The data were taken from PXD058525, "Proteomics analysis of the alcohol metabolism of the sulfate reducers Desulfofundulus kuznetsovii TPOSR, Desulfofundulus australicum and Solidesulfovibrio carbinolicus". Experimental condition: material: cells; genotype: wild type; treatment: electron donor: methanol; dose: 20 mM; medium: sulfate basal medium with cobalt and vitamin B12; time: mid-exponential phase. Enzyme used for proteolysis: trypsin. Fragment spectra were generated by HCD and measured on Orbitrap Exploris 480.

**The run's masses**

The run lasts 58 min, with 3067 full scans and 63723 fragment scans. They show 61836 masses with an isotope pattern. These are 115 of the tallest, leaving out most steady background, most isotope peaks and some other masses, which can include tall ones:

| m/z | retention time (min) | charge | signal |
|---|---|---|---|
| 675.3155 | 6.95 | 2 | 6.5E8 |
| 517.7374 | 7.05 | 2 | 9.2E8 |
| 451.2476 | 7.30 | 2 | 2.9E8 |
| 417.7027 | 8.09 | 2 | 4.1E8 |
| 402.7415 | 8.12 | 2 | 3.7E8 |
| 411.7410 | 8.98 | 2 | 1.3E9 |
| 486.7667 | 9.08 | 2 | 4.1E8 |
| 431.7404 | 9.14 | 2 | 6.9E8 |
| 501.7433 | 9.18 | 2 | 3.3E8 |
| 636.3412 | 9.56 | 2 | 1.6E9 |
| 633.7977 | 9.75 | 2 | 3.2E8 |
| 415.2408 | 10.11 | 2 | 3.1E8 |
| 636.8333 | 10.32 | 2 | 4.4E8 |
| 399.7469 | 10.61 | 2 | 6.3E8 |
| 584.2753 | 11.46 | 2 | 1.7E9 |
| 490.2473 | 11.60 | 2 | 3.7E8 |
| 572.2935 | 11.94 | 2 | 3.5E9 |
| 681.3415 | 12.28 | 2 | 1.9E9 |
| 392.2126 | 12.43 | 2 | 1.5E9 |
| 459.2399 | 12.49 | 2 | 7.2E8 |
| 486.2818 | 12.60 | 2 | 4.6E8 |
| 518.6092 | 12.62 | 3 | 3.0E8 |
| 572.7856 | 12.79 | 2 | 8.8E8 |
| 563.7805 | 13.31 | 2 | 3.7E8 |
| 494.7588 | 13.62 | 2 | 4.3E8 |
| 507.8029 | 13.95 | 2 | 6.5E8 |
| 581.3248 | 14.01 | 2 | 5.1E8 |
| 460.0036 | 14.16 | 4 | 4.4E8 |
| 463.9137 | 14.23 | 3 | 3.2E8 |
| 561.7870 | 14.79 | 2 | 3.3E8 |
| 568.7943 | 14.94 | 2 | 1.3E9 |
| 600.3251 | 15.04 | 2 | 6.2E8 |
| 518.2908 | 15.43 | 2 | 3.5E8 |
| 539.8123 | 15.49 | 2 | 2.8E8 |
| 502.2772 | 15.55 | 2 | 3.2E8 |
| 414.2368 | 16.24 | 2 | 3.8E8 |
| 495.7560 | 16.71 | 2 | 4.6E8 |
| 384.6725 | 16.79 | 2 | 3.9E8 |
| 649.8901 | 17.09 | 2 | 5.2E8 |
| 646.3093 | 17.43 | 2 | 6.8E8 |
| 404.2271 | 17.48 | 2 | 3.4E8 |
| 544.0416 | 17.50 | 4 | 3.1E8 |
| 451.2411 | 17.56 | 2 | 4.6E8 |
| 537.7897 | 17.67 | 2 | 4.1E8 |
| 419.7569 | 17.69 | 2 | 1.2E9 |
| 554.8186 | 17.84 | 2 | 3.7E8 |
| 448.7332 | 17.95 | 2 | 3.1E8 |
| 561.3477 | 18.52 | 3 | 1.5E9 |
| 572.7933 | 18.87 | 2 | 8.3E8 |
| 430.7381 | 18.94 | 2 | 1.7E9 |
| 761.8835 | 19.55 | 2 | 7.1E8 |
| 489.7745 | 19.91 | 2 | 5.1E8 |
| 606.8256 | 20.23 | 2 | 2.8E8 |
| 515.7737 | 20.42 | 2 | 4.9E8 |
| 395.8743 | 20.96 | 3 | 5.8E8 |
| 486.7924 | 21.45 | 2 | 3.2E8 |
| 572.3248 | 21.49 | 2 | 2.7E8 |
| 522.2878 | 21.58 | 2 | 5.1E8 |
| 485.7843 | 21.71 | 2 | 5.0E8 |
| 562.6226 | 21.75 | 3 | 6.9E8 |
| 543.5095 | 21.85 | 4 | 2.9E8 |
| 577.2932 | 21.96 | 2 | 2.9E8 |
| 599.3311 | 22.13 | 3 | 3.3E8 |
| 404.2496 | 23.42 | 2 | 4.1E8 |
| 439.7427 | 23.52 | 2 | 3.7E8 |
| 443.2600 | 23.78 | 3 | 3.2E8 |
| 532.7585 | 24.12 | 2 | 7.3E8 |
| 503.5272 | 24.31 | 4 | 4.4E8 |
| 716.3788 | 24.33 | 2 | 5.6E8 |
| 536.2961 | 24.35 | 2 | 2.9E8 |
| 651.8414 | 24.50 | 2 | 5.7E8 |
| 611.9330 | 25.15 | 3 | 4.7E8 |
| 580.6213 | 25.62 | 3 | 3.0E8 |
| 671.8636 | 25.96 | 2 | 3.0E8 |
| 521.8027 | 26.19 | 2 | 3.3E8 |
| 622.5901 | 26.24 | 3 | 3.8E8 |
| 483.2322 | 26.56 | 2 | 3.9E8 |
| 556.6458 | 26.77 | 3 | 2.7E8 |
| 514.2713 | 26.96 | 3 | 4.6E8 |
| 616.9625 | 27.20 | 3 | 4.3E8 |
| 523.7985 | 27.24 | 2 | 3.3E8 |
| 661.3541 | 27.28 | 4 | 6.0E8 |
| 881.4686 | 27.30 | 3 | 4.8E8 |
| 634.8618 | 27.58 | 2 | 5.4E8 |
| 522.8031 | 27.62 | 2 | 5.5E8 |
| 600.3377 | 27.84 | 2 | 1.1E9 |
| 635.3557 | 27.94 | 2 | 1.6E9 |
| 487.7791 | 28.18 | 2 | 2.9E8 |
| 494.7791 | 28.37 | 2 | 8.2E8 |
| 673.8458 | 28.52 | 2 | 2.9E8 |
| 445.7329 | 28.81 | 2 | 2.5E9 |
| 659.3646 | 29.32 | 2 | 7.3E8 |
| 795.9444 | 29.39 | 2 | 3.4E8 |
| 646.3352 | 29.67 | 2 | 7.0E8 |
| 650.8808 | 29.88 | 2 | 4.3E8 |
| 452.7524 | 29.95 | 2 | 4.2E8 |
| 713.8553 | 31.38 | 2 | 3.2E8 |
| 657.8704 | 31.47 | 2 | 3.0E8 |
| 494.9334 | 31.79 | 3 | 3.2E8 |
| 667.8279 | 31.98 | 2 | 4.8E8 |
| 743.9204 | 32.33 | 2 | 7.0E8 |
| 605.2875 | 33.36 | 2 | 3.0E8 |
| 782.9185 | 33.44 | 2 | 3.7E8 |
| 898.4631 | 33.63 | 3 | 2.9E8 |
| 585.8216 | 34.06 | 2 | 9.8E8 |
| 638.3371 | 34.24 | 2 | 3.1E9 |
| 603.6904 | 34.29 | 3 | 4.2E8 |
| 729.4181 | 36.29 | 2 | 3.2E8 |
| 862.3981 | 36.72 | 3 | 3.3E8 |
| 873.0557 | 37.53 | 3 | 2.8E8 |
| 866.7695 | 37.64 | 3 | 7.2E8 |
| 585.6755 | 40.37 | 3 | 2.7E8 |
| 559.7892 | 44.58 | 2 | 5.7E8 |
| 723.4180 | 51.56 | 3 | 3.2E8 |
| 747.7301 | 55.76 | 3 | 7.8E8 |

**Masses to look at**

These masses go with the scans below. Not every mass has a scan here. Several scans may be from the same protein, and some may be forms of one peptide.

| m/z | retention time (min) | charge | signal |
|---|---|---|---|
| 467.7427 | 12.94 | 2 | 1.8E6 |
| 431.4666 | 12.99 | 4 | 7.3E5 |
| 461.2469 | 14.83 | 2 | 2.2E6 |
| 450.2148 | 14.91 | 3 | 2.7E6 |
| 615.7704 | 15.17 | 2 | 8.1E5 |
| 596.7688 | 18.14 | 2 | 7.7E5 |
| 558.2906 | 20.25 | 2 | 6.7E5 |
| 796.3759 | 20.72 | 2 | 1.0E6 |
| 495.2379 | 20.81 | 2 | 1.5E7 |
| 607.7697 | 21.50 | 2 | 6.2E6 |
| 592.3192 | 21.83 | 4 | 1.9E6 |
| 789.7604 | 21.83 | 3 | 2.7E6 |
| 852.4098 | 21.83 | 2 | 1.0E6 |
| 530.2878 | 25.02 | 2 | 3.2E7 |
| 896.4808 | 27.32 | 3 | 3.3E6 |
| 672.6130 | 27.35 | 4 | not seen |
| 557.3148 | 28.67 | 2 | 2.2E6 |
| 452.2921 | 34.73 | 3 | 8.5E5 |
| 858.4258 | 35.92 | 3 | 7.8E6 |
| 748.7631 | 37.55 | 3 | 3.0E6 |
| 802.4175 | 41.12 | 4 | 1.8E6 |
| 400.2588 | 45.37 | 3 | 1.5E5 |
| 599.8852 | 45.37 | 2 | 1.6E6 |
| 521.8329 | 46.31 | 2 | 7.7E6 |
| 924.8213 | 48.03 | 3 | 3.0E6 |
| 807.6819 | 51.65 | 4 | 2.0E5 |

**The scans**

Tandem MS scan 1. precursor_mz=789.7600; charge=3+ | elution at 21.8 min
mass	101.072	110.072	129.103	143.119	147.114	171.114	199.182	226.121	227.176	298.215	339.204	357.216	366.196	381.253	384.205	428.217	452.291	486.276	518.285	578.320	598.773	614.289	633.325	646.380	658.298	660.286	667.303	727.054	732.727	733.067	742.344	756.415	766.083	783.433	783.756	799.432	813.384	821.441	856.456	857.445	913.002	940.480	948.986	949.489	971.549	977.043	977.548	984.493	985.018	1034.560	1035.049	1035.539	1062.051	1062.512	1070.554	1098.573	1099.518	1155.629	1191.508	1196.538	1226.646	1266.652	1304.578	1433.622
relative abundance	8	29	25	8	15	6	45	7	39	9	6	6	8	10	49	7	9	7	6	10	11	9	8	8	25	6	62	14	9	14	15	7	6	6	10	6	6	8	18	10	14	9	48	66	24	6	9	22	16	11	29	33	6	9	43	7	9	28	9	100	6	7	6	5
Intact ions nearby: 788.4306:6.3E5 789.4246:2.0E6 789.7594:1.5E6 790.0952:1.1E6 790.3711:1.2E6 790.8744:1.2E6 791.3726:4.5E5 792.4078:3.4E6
Top candidate: LLATAPSDKADQPSPLDEELKK selected as M+1
Probability: 0.90
Assignments:
y1	147.114
y5	646.380
y8	971.549
y8++	486.276
y10	1155.629
y10++	578.320
y14++	799.432
y17++	948.986
y18++	984.493
y20++	1070.554
b2	227.176
b3	298.215
y1-H2O	129.103
y11-NH3	1266.652
y17-NH3++	940.480
b4-H2O	381.253
b5-H2O	452.291
a2	199.182
prec-NH3+++	783.756
int LATA	357.216
int PSDK	428.217
Imm-Q	101.072
y17++ iso1	949.489

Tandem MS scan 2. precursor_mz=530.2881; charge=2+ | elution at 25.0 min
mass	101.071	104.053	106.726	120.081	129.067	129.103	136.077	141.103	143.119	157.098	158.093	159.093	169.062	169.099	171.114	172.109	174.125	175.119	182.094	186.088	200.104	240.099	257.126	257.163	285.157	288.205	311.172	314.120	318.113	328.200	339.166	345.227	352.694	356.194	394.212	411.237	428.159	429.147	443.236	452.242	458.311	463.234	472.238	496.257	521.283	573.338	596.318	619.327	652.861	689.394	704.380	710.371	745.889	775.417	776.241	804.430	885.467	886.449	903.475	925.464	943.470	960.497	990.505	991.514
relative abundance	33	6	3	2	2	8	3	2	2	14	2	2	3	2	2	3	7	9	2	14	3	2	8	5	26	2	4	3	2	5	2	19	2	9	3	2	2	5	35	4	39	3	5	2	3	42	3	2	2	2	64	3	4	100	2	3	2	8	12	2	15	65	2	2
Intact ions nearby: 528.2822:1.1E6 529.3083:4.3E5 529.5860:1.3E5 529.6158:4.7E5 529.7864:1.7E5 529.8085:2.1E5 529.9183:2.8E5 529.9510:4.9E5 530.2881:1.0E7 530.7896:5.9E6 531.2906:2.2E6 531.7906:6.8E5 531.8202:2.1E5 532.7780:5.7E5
Top candidate: VGQAMDLGLR
Probability: 0.99
Assignments:
y1	175.119
y2	288.205
y3	345.227
y4	458.311
y5	573.338
y6	704.380
y6++	352.694
y7	775.417
y8	903.475
y8++	452.242
y9	960.497
b2	157.098
b3	285.157
b4	356.194
y1-NH3	158.093
y3-NH3	328.200
y8-NH3	886.449
y8-H2O++	443.236
y9-NH3	943.470
y9-NH3++	472.238
b4-NH3	339.166
a2	129.103
a3	257.163
prec-H2O++	521.283
int LG-CO	143.119
int LG	171.114
int QA-CO	172.109
int GQ	186.088
int QA	200.104
int GQA	257.126
int AMD	318.113
Imm-Q	101.071
Imm-M	104.053

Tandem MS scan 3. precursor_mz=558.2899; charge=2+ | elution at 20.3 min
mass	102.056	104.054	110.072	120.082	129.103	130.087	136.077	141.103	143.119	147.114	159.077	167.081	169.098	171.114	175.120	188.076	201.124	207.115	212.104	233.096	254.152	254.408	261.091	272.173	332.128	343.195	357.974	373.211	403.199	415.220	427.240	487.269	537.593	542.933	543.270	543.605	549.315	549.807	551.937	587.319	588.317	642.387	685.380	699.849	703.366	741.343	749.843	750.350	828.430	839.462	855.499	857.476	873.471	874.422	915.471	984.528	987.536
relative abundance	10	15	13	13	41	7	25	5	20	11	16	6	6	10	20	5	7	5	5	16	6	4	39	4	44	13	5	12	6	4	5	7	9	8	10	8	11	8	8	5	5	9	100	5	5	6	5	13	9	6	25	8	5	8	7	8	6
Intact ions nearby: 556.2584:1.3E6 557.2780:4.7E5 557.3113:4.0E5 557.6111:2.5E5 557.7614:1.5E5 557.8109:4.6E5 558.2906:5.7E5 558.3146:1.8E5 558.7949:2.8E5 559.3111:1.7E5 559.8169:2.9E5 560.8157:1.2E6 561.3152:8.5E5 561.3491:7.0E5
Top candidate: MEAVPYHLR
Probability: 0.99
Assignments:
y1	175.120
y5	685.380
y5++	343.195
y8	984.528
b2	261.091
b3	332.128
a2	233.096
int AV-CO	143.119
int AV	171.114
Imm-E	102.056
Imm-M	104.054
Imm-H	110.072
Imm-Y	136.077

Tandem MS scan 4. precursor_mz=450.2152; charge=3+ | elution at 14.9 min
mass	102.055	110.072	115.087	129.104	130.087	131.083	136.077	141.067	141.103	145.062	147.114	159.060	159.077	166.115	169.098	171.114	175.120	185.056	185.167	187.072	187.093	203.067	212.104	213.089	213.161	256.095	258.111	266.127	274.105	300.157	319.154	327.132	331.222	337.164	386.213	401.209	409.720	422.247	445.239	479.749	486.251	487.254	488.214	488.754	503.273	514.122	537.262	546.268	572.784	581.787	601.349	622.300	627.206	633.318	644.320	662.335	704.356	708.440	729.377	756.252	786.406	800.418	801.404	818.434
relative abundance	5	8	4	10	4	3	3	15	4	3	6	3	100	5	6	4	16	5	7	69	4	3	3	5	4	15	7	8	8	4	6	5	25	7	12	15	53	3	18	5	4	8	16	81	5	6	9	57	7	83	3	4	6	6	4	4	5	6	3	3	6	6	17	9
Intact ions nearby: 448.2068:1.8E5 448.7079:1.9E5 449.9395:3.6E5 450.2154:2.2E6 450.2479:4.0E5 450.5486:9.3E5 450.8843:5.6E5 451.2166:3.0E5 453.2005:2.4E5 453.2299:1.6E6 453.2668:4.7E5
Top candidate: DAADSAPAFGDRR
Probability: 0.99
Assignments:
y1	175.120
y2	331.222
y2++	166.115
y4	503.273
y7	818.434
y7++	409.720
y8++	445.239
y9++	488.754
y10++	546.268
y11++	581.787
b2	187.072
b3	258.111
y4-NH3	486.251
y5-NH3	633.318
y6-NH3	704.356
y7-H2O	800.418
y7-NH3	801.404
y7-NH3++	401.209
y9-H2O++	479.749
y10-H2O++	537.262
y11-H2O++	572.784
a2	159.077
int AP-CO	141.103
int AP	169.098
int DS-H2O	185.056
int DS	203.067
int ADS-H2O	256.095
int ADS	274.105
int PAFGD	488.214
int PAFGDR	644.320

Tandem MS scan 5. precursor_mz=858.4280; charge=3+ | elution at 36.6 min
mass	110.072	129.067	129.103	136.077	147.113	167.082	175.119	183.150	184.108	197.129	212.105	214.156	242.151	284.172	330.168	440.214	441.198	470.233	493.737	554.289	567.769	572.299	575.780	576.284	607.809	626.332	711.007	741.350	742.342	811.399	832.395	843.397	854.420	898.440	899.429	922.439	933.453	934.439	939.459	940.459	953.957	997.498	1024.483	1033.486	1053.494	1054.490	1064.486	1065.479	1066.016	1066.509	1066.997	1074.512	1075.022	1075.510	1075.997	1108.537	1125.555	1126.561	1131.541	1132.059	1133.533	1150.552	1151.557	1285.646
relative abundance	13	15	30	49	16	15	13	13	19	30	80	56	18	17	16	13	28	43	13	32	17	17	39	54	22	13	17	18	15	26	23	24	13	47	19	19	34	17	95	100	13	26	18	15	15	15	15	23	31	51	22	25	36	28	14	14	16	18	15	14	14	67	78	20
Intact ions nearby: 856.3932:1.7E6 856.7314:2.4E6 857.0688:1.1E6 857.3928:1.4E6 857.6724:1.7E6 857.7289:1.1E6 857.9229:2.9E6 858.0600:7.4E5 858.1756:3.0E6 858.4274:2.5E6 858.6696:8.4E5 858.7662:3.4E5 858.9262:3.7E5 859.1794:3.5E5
Top candidate: ALRDNFDTPIAAYQVSGEYAMLK
Probability: 0.90
Assignments:
y1	147.113
y7	811.399
y8	898.440
y9	997.498
y10	1125.555
b7	832.395
b8	933.453
b10++	572.299
b11++	607.809
b12	1285.646
y1-H2O	129.103
y10-NH3	1108.537
y10-H2O++	554.289
b10-NH3	1126.561
Imm-Y	136.077

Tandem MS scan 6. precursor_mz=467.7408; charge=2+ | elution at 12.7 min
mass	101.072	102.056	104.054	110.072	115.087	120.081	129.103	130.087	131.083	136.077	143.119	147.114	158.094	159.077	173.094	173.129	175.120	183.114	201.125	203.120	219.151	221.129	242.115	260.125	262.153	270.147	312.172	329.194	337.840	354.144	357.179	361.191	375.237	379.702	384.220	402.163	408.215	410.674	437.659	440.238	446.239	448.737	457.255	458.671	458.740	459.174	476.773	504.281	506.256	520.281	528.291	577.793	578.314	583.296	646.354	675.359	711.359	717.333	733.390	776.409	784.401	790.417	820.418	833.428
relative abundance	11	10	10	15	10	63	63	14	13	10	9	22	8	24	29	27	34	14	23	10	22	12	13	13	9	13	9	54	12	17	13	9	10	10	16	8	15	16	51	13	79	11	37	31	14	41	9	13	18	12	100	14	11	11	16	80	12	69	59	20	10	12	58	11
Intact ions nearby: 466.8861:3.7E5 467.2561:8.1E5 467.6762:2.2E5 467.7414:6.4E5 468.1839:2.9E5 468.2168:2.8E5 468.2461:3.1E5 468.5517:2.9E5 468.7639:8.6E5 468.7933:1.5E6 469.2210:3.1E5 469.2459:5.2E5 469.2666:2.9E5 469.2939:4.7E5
Top candidate: TGTFAQPGR
Probability: 0.90
Assignments:
y1	175.120
y3	329.194
y4	457.255
y5	528.291
y6	675.359
y7	776.409
y8	833.428
b2	159.077
b3	260.125
y1-NH3	158.094
y3-NH3	312.172
y7-H2O++	379.702
y8-H2O++	408.215
b3-H2O	242.115
a2	131.083
prec-H2O++	458.740
Imm-Q	101.072
Imm-F	120.081

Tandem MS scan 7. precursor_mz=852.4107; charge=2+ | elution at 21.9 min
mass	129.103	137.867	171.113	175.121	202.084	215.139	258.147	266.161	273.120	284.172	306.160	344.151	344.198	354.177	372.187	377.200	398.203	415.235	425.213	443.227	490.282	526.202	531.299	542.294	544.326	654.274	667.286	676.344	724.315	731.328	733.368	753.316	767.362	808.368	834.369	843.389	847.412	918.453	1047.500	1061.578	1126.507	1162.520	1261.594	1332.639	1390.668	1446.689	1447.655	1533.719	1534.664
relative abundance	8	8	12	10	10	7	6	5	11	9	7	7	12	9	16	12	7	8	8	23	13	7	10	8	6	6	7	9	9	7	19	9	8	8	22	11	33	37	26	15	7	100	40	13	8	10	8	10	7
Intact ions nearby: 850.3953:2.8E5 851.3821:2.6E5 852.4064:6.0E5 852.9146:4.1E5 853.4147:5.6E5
Top candidate: VASGGAVDEANGADLAMR
Probability: 0.99
Assignments:
y1	175.121
y2	306.160
y3	377.200
y4	490.282
y6	676.344
y7	733.368
y8	847.412
y9	918.453
y10	1047.500
y11	1162.520
y12	1261.594
y13	1332.639
y15	1446.689
y16	1533.719
y16++	767.362
b2	171.113
b3	258.147
b5	372.187
b6	443.227
b7	542.294
b5-H2O	354.177
b6-H2O	425.213
a5	344.198
a6	415.235
prec-H2O++	843.389
int SGG	202.084
int ASGG	273.120

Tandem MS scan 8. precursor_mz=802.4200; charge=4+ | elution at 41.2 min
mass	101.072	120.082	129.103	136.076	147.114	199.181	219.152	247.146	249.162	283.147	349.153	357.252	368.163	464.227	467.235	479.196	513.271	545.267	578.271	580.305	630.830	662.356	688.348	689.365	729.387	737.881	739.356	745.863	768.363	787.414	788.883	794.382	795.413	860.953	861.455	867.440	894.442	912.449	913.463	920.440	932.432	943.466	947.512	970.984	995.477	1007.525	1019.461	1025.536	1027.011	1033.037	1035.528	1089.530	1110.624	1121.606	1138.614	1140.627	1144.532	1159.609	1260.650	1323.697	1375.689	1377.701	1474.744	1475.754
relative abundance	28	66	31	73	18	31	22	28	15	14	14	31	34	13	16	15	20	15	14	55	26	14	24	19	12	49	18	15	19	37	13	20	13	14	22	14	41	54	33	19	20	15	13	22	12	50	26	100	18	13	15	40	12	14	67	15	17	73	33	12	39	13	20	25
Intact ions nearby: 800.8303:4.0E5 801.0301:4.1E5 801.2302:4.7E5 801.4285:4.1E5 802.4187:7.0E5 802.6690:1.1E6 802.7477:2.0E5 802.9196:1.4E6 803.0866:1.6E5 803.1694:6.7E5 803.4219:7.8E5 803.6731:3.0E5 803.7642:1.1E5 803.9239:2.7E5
Top candidate: ETELRPADLIQGYFVVDTPDADFEKPIK
Probability: 0.99
Assignments:
y1	147.114
y3	357.252
y8	947.512
y10	1159.609
y10++	580.305
y11	1260.650
y11++	630.830
y12	1375.689
y12++	688.348
y13	1474.744
y13++	737.881
y14++	787.414
y15++	860.953
y17++	970.984
b8	912.449
b9	1025.536
b9++	513.271
b10	1138.614
b12	1323.697
b12++	662.356
y1-H2O	129.103
b8-H2O	894.442
b9-H2O	1007.525
b10-NH3	1121.606
a10	1110.624
int FV-CO	219.152
int FV	247.146
int QGY	349.153
int GYF	368.163
int GYFV	467.235
Imm-Q	101.072
Imm-F	120.082
Imm-Y	136.076
y15++ iso1	861.455
y13 iso1	1475.754

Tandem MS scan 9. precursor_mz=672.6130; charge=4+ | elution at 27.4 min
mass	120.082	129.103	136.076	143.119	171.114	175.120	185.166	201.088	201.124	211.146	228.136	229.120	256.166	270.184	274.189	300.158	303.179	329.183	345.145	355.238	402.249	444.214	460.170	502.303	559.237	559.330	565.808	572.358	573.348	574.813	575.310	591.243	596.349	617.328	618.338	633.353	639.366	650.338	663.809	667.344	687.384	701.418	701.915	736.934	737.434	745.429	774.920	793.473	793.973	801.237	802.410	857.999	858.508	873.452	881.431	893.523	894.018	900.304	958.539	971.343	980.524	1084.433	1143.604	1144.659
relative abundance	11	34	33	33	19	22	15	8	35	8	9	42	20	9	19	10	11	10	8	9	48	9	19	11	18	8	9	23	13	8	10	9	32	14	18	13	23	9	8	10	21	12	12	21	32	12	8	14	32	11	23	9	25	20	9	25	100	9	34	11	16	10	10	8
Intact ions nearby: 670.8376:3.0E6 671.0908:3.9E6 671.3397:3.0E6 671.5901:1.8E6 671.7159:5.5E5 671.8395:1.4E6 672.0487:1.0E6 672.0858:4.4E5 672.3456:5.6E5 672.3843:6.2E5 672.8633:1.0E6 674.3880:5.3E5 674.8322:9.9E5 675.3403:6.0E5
Top candidate: AAIVFGLPAKKDPAGSGAYADDGIVQR
Probability: 0.90
Assignments:
y1	175.120
y2	303.179
y3	402.249
y5	572.358
y6	687.384
y7	802.410
y8	873.452
b3	256.166
b4	355.238
b5	502.303
b6	559.330
b24++	1143.604
int GIV	270.184
Imm-F	120.082
Imm-Y	136.076
Apparently also in the isolation window: VEAELAEKTAILKDVEVR [z=3] - b2 229.120, y2 274.189, b3 300.158, y5 617.328, y6 745.429, y7 858.508

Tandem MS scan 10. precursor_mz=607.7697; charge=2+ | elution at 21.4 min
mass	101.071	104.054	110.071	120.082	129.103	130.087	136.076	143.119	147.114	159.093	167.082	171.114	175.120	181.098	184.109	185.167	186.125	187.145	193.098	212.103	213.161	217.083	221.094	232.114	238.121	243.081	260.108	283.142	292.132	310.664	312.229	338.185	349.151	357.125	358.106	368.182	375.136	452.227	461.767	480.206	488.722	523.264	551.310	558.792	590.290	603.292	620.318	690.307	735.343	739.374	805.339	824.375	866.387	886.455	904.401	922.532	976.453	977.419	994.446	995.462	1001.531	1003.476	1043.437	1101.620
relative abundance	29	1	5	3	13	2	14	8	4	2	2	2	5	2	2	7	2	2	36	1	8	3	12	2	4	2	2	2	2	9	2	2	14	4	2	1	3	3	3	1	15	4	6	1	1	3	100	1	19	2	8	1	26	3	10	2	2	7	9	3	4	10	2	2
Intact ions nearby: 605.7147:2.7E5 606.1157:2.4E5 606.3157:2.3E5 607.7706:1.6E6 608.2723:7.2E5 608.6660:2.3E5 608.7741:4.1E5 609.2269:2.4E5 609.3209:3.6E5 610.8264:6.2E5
Top candidate: GYQMDPANYR
Probability: 0.99
Assignments:
y1	175.120
y2	338.185
y3	452.227
y4	523.264
y5	620.318
y5++	310.664
y6	735.343
y7	866.387
y8	994.446
b2	221.094
b3	349.151
y5-NH3	603.292
y8-NH3	977.419
y8-H2O++	488.722
a2	193.098
int QM-CO	232.114
int QM	260.108
int PAN	283.142
int YQ	292.132
int QMD	375.136
Imm-Q	101.071
Imm-M	104.054
Imm-Y	136.076

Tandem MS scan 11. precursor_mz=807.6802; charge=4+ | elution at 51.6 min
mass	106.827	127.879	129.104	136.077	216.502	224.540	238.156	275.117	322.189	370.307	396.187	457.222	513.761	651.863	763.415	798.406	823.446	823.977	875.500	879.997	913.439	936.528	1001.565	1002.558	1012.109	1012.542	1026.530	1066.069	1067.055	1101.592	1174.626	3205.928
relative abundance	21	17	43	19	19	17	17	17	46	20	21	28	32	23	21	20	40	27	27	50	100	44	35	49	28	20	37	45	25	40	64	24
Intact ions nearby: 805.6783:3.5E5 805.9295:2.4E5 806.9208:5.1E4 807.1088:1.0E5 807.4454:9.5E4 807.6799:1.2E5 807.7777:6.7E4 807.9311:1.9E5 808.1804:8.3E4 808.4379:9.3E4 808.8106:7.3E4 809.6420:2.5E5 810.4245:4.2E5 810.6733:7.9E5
Top candidate: EGLREAAADLAEGADILMVKPAMPYLDVLR
Probability: 0.90
Assignments:
y7	875.500
y10	1174.626
y11++	651.863
y14++	823.446
y15++	879.997
y18++	1001.565
y19++	1066.069
y20++	1101.592
b8	798.406
b9	913.439
b9++	457.222
b10	1026.530
b10++	513.761
b21-H2O++	1067.055
Imm-Y	136.077

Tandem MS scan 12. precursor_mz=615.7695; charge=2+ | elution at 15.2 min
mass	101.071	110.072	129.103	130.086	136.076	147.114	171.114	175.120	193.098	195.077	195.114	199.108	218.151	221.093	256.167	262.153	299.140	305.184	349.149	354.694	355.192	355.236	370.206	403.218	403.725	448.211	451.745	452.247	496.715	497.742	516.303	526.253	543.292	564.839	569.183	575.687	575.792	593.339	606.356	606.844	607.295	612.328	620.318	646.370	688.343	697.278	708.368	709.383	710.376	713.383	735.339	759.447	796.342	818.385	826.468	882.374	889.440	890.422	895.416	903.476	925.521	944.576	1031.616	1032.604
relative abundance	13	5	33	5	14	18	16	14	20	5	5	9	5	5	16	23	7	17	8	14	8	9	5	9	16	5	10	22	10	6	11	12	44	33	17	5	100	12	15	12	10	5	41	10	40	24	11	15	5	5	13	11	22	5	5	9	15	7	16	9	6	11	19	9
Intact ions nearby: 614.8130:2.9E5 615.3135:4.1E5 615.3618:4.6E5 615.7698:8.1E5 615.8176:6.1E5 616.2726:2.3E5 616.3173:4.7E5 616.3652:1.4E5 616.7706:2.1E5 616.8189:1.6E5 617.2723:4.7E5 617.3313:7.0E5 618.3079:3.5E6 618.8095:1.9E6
Against scan 10, this peptide measures about 16.00 Da heavier. The peaks in common include scan 10's b2, b3, y1, y5 and y6. Moved by the same mass: that scan's y7 to 882.374.
Top candidate: GYQM[+15.9949]DPANYR
Probability: 0.90
Assignments:
y1	175.120
y5	620.318
y6	735.339
y7	882.374
b2	221.093
b3	349.149
y8-H2O++	496.715
a2	193.098
Imm-Q	101.071
Imm-Y	136.076
Apparently also in the isolation window: TPSGKIEIVSAK [z=2] - y1 147.114, b2 199.108, y2 218.151, y3 305.184, b7 713.383, b8 826.468, y9 944.576, y10 1031.616

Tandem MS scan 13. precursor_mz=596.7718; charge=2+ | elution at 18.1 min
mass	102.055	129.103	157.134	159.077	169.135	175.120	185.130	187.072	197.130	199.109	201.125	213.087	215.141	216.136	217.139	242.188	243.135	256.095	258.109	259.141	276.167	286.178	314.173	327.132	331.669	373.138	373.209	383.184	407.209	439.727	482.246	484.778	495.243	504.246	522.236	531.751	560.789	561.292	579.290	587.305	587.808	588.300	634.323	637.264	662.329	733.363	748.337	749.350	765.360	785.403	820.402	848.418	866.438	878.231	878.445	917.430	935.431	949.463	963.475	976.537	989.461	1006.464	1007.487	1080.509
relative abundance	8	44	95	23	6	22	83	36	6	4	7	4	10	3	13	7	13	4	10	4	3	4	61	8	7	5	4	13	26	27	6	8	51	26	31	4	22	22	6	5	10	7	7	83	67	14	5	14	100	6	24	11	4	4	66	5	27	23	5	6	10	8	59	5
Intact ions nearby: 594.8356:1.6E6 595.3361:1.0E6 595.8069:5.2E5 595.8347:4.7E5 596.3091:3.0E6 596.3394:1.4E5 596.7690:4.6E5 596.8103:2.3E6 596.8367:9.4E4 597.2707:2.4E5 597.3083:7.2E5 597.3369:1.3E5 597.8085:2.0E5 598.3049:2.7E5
Relative to scan 4, the neutral mass is about 156.09 Da lighter. The peaks in common include scan 4's b2, b3 and y1. Shifted by that mass, divided by the ion's charge: scan 4's y7 to 662.329 (y6 here), y7++ to 331.669 (y6++ here).
Top candidate: DAADSAPAFGDR
Probability: 0.99
Assignments:
y1	175.120
y6	662.329
y6++	331.669
y7	733.363
y8	820.402
y9	935.431
y10	1006.464
b2	187.072
b3	258.109
b4	373.138
a2	159.077
Apparently also in the isolation window: ALELKDDMTR [z=2] - b2 185.130, y2 276.167, b3 314.173, y3 407.209, y4 522.236, y5 637.264, y6 765.360, y7 878.445, y8 1007.487

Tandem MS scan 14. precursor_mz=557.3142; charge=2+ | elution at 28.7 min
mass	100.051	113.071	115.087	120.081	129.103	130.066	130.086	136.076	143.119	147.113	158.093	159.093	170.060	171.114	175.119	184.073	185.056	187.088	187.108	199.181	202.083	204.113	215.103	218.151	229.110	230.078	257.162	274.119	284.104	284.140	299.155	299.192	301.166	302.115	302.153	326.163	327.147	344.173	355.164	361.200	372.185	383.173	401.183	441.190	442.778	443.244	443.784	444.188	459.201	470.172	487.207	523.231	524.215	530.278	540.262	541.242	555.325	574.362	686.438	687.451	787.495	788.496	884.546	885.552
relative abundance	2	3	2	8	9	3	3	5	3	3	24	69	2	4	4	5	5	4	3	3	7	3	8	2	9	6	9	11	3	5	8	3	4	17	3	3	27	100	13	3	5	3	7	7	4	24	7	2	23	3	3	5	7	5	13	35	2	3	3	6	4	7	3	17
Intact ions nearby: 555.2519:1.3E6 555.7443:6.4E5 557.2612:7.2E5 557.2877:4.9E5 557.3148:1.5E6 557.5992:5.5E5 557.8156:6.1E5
Top candidate: NDPTLELLAK
Probability: 0.90
Assignments:
y1	147.113
y2	218.151
y6	686.438
y7	787.495
y8	884.546
y8++	442.778
b2	230.078
y1-H2O	129.103
y1-NH3	130.086
a2	202.083

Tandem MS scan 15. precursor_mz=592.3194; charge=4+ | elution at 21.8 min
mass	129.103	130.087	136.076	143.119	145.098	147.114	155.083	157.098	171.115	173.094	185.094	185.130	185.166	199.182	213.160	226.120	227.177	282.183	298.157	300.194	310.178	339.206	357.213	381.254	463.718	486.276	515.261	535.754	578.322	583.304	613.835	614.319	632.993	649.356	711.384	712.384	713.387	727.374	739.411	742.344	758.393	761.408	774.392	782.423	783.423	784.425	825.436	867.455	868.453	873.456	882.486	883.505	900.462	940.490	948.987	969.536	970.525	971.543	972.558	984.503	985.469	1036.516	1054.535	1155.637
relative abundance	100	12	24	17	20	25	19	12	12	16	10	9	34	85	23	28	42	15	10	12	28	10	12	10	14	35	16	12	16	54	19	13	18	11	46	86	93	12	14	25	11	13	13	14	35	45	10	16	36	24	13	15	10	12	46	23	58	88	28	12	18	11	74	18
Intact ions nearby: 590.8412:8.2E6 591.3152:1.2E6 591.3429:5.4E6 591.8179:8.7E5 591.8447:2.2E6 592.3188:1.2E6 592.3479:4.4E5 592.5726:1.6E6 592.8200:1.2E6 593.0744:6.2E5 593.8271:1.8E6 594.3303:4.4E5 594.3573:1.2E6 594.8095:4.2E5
Top candidate: LLATAPSDKADQPSPLDEELKK
Probability: 0.90
Assignments:
y1	147.114
y6	761.408
y8	971.543
y8++	486.276
y10	1155.637
y10++	578.322
y16++	900.462
y17++	948.987
y17+++	632.993
y18++	984.503
b2	227.177
y1-H2O	129.103
y1-NH3	130.087
b4-H2O	381.254
a2	199.182
int LATA	357.213

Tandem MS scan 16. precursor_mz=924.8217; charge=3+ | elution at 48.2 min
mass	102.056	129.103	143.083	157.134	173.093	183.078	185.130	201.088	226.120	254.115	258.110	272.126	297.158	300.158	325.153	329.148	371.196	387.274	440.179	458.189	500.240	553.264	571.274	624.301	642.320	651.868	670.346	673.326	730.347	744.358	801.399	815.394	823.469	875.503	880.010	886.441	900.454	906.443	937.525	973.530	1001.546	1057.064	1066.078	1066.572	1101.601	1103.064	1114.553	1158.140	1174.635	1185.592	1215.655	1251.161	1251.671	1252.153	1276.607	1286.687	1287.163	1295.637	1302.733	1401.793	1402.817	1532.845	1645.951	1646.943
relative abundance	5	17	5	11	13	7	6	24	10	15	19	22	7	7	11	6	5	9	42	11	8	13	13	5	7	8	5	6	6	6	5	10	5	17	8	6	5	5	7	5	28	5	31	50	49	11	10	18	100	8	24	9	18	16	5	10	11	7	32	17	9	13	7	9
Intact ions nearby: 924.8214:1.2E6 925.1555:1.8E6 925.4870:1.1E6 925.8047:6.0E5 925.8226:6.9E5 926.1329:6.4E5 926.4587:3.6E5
Relative to scan 11, this peptide measures about 455.25 Da lighter. Recurring here: that scan's y7, y10, y11++, y15++, y18++, y19++ and y20++. Shifted by that mass: that scan's b9 to 458.189 (b5 here), b10 to 571.274 (b6 here).
Top candidate: EAAADLAEGADILMVKPAMPYLDVLR
Probability: 0.99
Assignments:
y3	387.274
y7	875.503
y10	1174.635
y11	1302.733
y11++	651.868
y12	1401.793
y13	1532.845
y14	1645.951
y14++	823.469
y15++	880.010
y16++	937.525
y18++	1001.546
y19++	1066.078
y20++	1101.601
y21++	1158.140
y22++	1215.655
y23++	1251.161
y24++	1286.687
b2	201.088
b3	272.126
b5	458.189
b6	571.274
b7	642.320
y19-H2O++	1057.064
b2-H2O	183.078
b3-H2O	254.115
b4-H2O	325.153
b5-H2O	440.179
b6-H2O	553.264
b7-H2O	624.301
a1	102.056
a2	173.093
int AA	143.083
int AAD	258.110
int ADL	300.158
int AAAD	329.148
int AADL	371.196
y19++ iso1	1066.572
y23++ iso1	1251.671
y14 iso1	1646.943
Apparently also in the isolation window: AIEESGYRPGSEISLAIDAAASEFYK [z=3] - b2 185.130, y5 673.326, y6 744.358, y7 815.394, y8 886.441, b8 906.443, y10 1114.553, y11 1185.592

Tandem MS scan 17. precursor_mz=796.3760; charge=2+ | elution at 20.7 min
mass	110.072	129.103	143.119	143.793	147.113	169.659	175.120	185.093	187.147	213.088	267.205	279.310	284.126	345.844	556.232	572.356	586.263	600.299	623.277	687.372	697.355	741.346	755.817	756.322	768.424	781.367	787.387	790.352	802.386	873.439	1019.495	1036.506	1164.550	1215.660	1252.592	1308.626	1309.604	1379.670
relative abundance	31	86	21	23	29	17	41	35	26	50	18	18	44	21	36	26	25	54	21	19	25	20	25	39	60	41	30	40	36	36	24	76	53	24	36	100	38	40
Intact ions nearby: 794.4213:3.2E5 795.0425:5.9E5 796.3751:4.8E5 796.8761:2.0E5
Against scan 9, this peptide measures about 1095.69 Da lighter. The peaks in common include scan 9's y1, y5, y6 and y8.
Top candidate: DPAGSGAYADDGIVQR
Probability: 0.99
Assignments:
y1	175.120
y5	572.356
y6	687.372
y8	873.439
y9	1036.506
y11	1164.550
y13	1308.626
y14	1379.670
b2	213.088
b3	284.126
b7	556.232
b9	790.352
y9-NH3	1019.495
a2	185.093

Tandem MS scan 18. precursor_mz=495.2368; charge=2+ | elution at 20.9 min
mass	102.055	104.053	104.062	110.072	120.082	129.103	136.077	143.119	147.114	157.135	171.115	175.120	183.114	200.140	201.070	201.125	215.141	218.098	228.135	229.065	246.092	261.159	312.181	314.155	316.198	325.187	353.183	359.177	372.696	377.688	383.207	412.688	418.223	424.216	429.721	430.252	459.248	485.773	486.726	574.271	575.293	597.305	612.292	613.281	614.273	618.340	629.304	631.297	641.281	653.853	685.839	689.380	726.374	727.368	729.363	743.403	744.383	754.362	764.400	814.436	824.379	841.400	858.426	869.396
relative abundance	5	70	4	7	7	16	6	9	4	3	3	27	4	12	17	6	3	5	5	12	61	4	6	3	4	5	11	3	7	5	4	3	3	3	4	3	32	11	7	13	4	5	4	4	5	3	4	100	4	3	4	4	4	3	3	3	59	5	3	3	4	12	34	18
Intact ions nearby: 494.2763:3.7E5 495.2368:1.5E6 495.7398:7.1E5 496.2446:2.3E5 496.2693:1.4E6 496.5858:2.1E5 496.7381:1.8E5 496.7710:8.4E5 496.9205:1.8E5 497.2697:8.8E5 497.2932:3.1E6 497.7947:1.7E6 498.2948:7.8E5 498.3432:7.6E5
Top candidate: MNIGDFHR
Probability: 0.99
Assignments:
y1	175.120
y2	312.181
y3	459.248
y4	574.271
y5	631.297
y6	744.383
y6++	372.696
y7	858.426
y7++	429.721
b2	246.092
b3	359.177
y5-H2O	613.281
y5-NH3	614.273
y6-H2O	726.374
y7-NH3	841.400
b2-NH3	229.065
a2	218.098
prec-NH3++	486.726
int IG-CO	143.119
int IG	171.115
int NI-CO	200.140
int NI	228.135
Imm-M	104.053
Imm-H	110.072
Imm-F	120.082

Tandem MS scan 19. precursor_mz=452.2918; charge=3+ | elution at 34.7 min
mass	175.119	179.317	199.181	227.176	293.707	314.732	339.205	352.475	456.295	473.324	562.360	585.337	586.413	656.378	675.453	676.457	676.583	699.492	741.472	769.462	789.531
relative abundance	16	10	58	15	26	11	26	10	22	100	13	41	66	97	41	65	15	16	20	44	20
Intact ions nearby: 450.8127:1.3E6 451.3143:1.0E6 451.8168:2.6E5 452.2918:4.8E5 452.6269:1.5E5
Top candidate: RSVLEALLGIKR
Probability: 0.99
Assignments:
y1	175.119
y4	473.324
y5	586.413
y5++	293.707
y6	699.492
b4	456.295
b5	585.337
b6	656.378
b7	769.462
int LL-CO	199.181
int LL	227.176

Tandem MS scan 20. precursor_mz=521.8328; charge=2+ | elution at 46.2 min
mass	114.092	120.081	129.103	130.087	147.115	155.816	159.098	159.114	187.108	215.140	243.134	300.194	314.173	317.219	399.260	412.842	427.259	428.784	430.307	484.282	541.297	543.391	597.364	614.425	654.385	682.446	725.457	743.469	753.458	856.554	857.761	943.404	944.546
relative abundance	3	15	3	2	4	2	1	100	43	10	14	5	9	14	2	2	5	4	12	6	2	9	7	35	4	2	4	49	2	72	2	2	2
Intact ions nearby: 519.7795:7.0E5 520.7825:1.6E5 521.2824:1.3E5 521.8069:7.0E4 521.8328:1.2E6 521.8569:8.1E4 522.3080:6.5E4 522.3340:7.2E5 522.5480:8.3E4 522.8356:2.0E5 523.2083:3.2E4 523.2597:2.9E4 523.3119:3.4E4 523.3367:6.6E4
Top candidate: SVLEALLGIK
Probability: 0.99
Assignments:
y1	147.115
y3	317.219
y4	430.307
y5	543.391
y6	614.425
y7	743.469
y8	856.554
y8++	428.784
b2	187.108
b3	300.194
y1-H2O	129.103
y1-NH3	130.087
y7-H2O	725.457
a2	159.114
int LE-CO	215.140
int LE	243.134
int LEA	314.173
int LEAL	427.259

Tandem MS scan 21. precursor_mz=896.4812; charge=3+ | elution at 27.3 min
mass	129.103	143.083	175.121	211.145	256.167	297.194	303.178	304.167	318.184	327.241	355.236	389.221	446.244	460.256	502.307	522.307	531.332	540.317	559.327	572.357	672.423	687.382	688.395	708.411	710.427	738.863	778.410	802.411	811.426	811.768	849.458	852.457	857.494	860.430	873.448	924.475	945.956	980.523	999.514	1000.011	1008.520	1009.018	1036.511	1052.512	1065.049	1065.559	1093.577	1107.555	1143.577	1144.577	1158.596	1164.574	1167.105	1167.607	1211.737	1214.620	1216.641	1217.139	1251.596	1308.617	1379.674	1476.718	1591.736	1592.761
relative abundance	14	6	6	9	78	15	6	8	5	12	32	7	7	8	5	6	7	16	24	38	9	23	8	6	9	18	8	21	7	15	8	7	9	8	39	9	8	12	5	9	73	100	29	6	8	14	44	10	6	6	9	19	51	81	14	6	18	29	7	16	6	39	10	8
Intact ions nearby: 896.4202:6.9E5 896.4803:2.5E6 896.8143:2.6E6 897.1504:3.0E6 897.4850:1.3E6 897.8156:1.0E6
Same neutral mass as scan 9, at another charge and at about the same time. Shared peaks include scan 9's b5, b6, y1, y2, y5, y6, y7 and y8.
Top candidate: AAIVFGLPAKKDPAGSGAYADDGIVQR
Probability: 0.99
Assignments:
y1	175.121
y2	303.178
y5	572.357
y6	687.382
y7	802.411
y8	873.448
y9	1036.511
y10	1107.555
y11	1164.574
y12	1251.596
y13	1308.617
y14	1379.674
y15	1476.718
y15++	738.863
y16	1591.736
y17++	860.430
y18++	924.475
y20++	1008.520
y21++	1065.049
y22++	1093.577
y23++	1167.105
y24++	1216.641
y24+++	811.426
b2	143.083
b3	256.167
b4	355.236
b5	502.307
b6	559.327
b7	672.423
b12	1211.737
y20-H2O++	999.514
y20-NH3++	1000.011
y23-NH3++	1158.596
a4	327.241
a6	531.332
int LP	211.145
int PAK	297.194
int VFG	304.167
int FGL	318.184
int PAKKD	540.317
y20++ iso1	1009.018
y21++ iso1	1065.559
y23++ iso1	1167.607
y24++ iso1	1217.139

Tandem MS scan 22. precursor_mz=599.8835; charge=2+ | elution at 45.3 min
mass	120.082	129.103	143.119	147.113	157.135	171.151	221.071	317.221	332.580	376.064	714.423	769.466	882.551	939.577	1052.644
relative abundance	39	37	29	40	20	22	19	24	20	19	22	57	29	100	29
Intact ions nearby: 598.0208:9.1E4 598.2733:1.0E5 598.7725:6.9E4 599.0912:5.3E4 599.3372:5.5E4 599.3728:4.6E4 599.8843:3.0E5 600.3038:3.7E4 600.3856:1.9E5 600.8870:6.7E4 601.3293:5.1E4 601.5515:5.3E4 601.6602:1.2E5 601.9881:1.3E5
Top candidate: RSVLEALLGIK
Probability: 0.85
Assignments:
y1	147.113
y3	317.221
b7	769.466
b8	882.551
b9	939.577
b10	1052.644
y1-H2O	129.103

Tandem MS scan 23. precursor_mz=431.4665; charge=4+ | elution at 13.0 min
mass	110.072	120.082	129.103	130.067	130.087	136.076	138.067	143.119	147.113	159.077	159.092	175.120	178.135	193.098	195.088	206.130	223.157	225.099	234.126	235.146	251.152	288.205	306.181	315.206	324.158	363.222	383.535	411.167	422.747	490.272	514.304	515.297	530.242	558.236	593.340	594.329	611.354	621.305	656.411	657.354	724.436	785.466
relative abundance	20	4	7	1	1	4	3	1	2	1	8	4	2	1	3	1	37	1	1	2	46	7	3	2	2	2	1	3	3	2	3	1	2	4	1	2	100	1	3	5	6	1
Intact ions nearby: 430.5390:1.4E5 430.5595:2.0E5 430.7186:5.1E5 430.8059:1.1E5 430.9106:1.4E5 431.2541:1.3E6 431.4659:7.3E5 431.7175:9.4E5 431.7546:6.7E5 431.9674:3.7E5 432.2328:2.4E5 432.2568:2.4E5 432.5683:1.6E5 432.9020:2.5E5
Top candidate: HSEGFWGHKPGSTPAK
Probability: 0.99
Assignments:
y1	147.113
y3	315.206
y7	657.354
y8	785.466
y10++	490.272
b2	225.099
b4	411.167
b5	558.236
y1-H2O	129.103
y1-NH3	130.087
a5	530.242
Imm-H	110.072
Imm-F	120.082
Imm-W	159.092

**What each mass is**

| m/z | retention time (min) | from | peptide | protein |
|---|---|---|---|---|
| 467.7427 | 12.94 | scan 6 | TGTFAQPGR | Uncharacterized protein (A0A4P6HMU7) |
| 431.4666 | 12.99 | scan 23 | HSEGFWGHKPGSTPAK | Uncharacterized protein (A0A4P6HMU7) |
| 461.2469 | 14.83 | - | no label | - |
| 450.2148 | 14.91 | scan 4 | DAADSAPAFGDRR | Delta-aminolevulinic acid dehydratase (A0A4P6HUA9) |
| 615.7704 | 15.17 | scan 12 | GYQM[+15.9949]DPANYR | Delta-aminolevulinic acid dehydratase (A0A4P6HUA9) |
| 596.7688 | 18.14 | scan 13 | DAADSAPAFGDR | Delta-aminolevulinic acid dehydratase (A0A4P6HUA9) |
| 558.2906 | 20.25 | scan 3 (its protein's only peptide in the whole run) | MEAVPYHLR | Glycosyltransferase RgtA/B/C/D-like domain-containing protein (A0A4P6HNL8) (rests on one peptide) |
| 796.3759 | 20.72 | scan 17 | DPAGSGAYADDGIVQR | Delta-aminolevulinic acid dehydratase (A0A4P6HUA9) |
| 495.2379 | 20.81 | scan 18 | MNIGDFHR | Delta-aminolevulinic acid dehydratase (A0A4P6HUA9) |
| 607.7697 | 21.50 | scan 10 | GYQMDPANYR | Delta-aminolevulinic acid dehydratase (A0A4P6HUA9) |
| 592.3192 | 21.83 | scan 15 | LLATAPSDKADQPSPLDEELKK | Uncharacterized protein (A0A4P6HMU7) |
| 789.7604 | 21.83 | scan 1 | LLATAPSDKADQPSPLDEELKK selected as M+1 | Uncharacterized protein (A0A4P6HMU7) |
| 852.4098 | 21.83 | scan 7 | VASGGAVDEANGADLAMR | Uncharacterized protein (A0A4P6HMU7) |
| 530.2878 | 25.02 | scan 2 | VGQAMDLGLR | Delta-aminolevulinic acid dehydratase (A0A4P6HUA9) |
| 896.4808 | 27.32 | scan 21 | AAIVFGLPAKKDPAGSGAYADDGIVQR | Delta-aminolevulinic acid dehydratase (A0A4P6HUA9) |
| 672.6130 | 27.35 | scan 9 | AAIVFGLPAKKDPAGSGAYADDGIVQR | Delta-aminolevulinic acid dehydratase (A0A4P6HUA9) |
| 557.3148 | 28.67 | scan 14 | NDPTLELLAK | Delta-aminolevulinic acid dehydratase (A0A4P6HUA9) |
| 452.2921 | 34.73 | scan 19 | RSVLEALLGIKR | Delta-aminolevulinic acid dehydratase (A0A4P6HUA9) |
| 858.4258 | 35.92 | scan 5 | ALRDNFDTPIAAYQVSGEYAMLK | Delta-aminolevulinic acid dehydratase (A0A4P6HUA9) |
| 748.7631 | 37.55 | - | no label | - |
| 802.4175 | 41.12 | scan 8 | ETELRPADLIQGYFVVDTPDADFEKPIK | Delta-aminolevulinic acid dehydratase (A0A4P6HUA9) |
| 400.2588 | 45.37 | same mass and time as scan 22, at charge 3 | RSVLEALLGIK | Delta-aminolevulinic acid dehydratase (A0A4P6HUA9) |
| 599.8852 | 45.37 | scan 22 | RSVLEALLGIK | Delta-aminolevulinic acid dehydratase (A0A4P6HUA9) |
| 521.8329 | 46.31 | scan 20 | SVLEALLGIK | Delta-aminolevulinic acid dehydratase (A0A4P6HUA9) |
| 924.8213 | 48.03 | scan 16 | EAAADLAEGADILMVKPAMPYLDVLR | Delta-aminolevulinic acid dehydratase (A0A4P6HUA9) |
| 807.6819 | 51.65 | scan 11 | EGLREAAADLAEGADILMVKPAMPYLDVLR | Delta-aminolevulinic acid dehydratase (A0A4P6HUA9) |

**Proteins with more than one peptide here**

- Scans 1, 6, 7, 15 and 23: 4 peptides of Uncharacterized protein (C3Y92_03950, A0A4P6HMU7, Solidesulfovibrio carbinolicus). These scans cover residues 74-113, 183-191 and 247-262 of its 298 residues.
- Scans 2, 4, 5, 8, 9, 10, 11, 12, 13, 14, 16, 17, 18, 19, 20, 21 and 22: 15 peptides of Delta-aminolevulinic acid dehydratase (C3Y92_18180, A0A4P6HUA9, Solidesulfovibrio carbinolicus). These scans cover residues 1-8, 24-51, 68-104, 144-153, 210-285 and 297-308 of its 327 residues.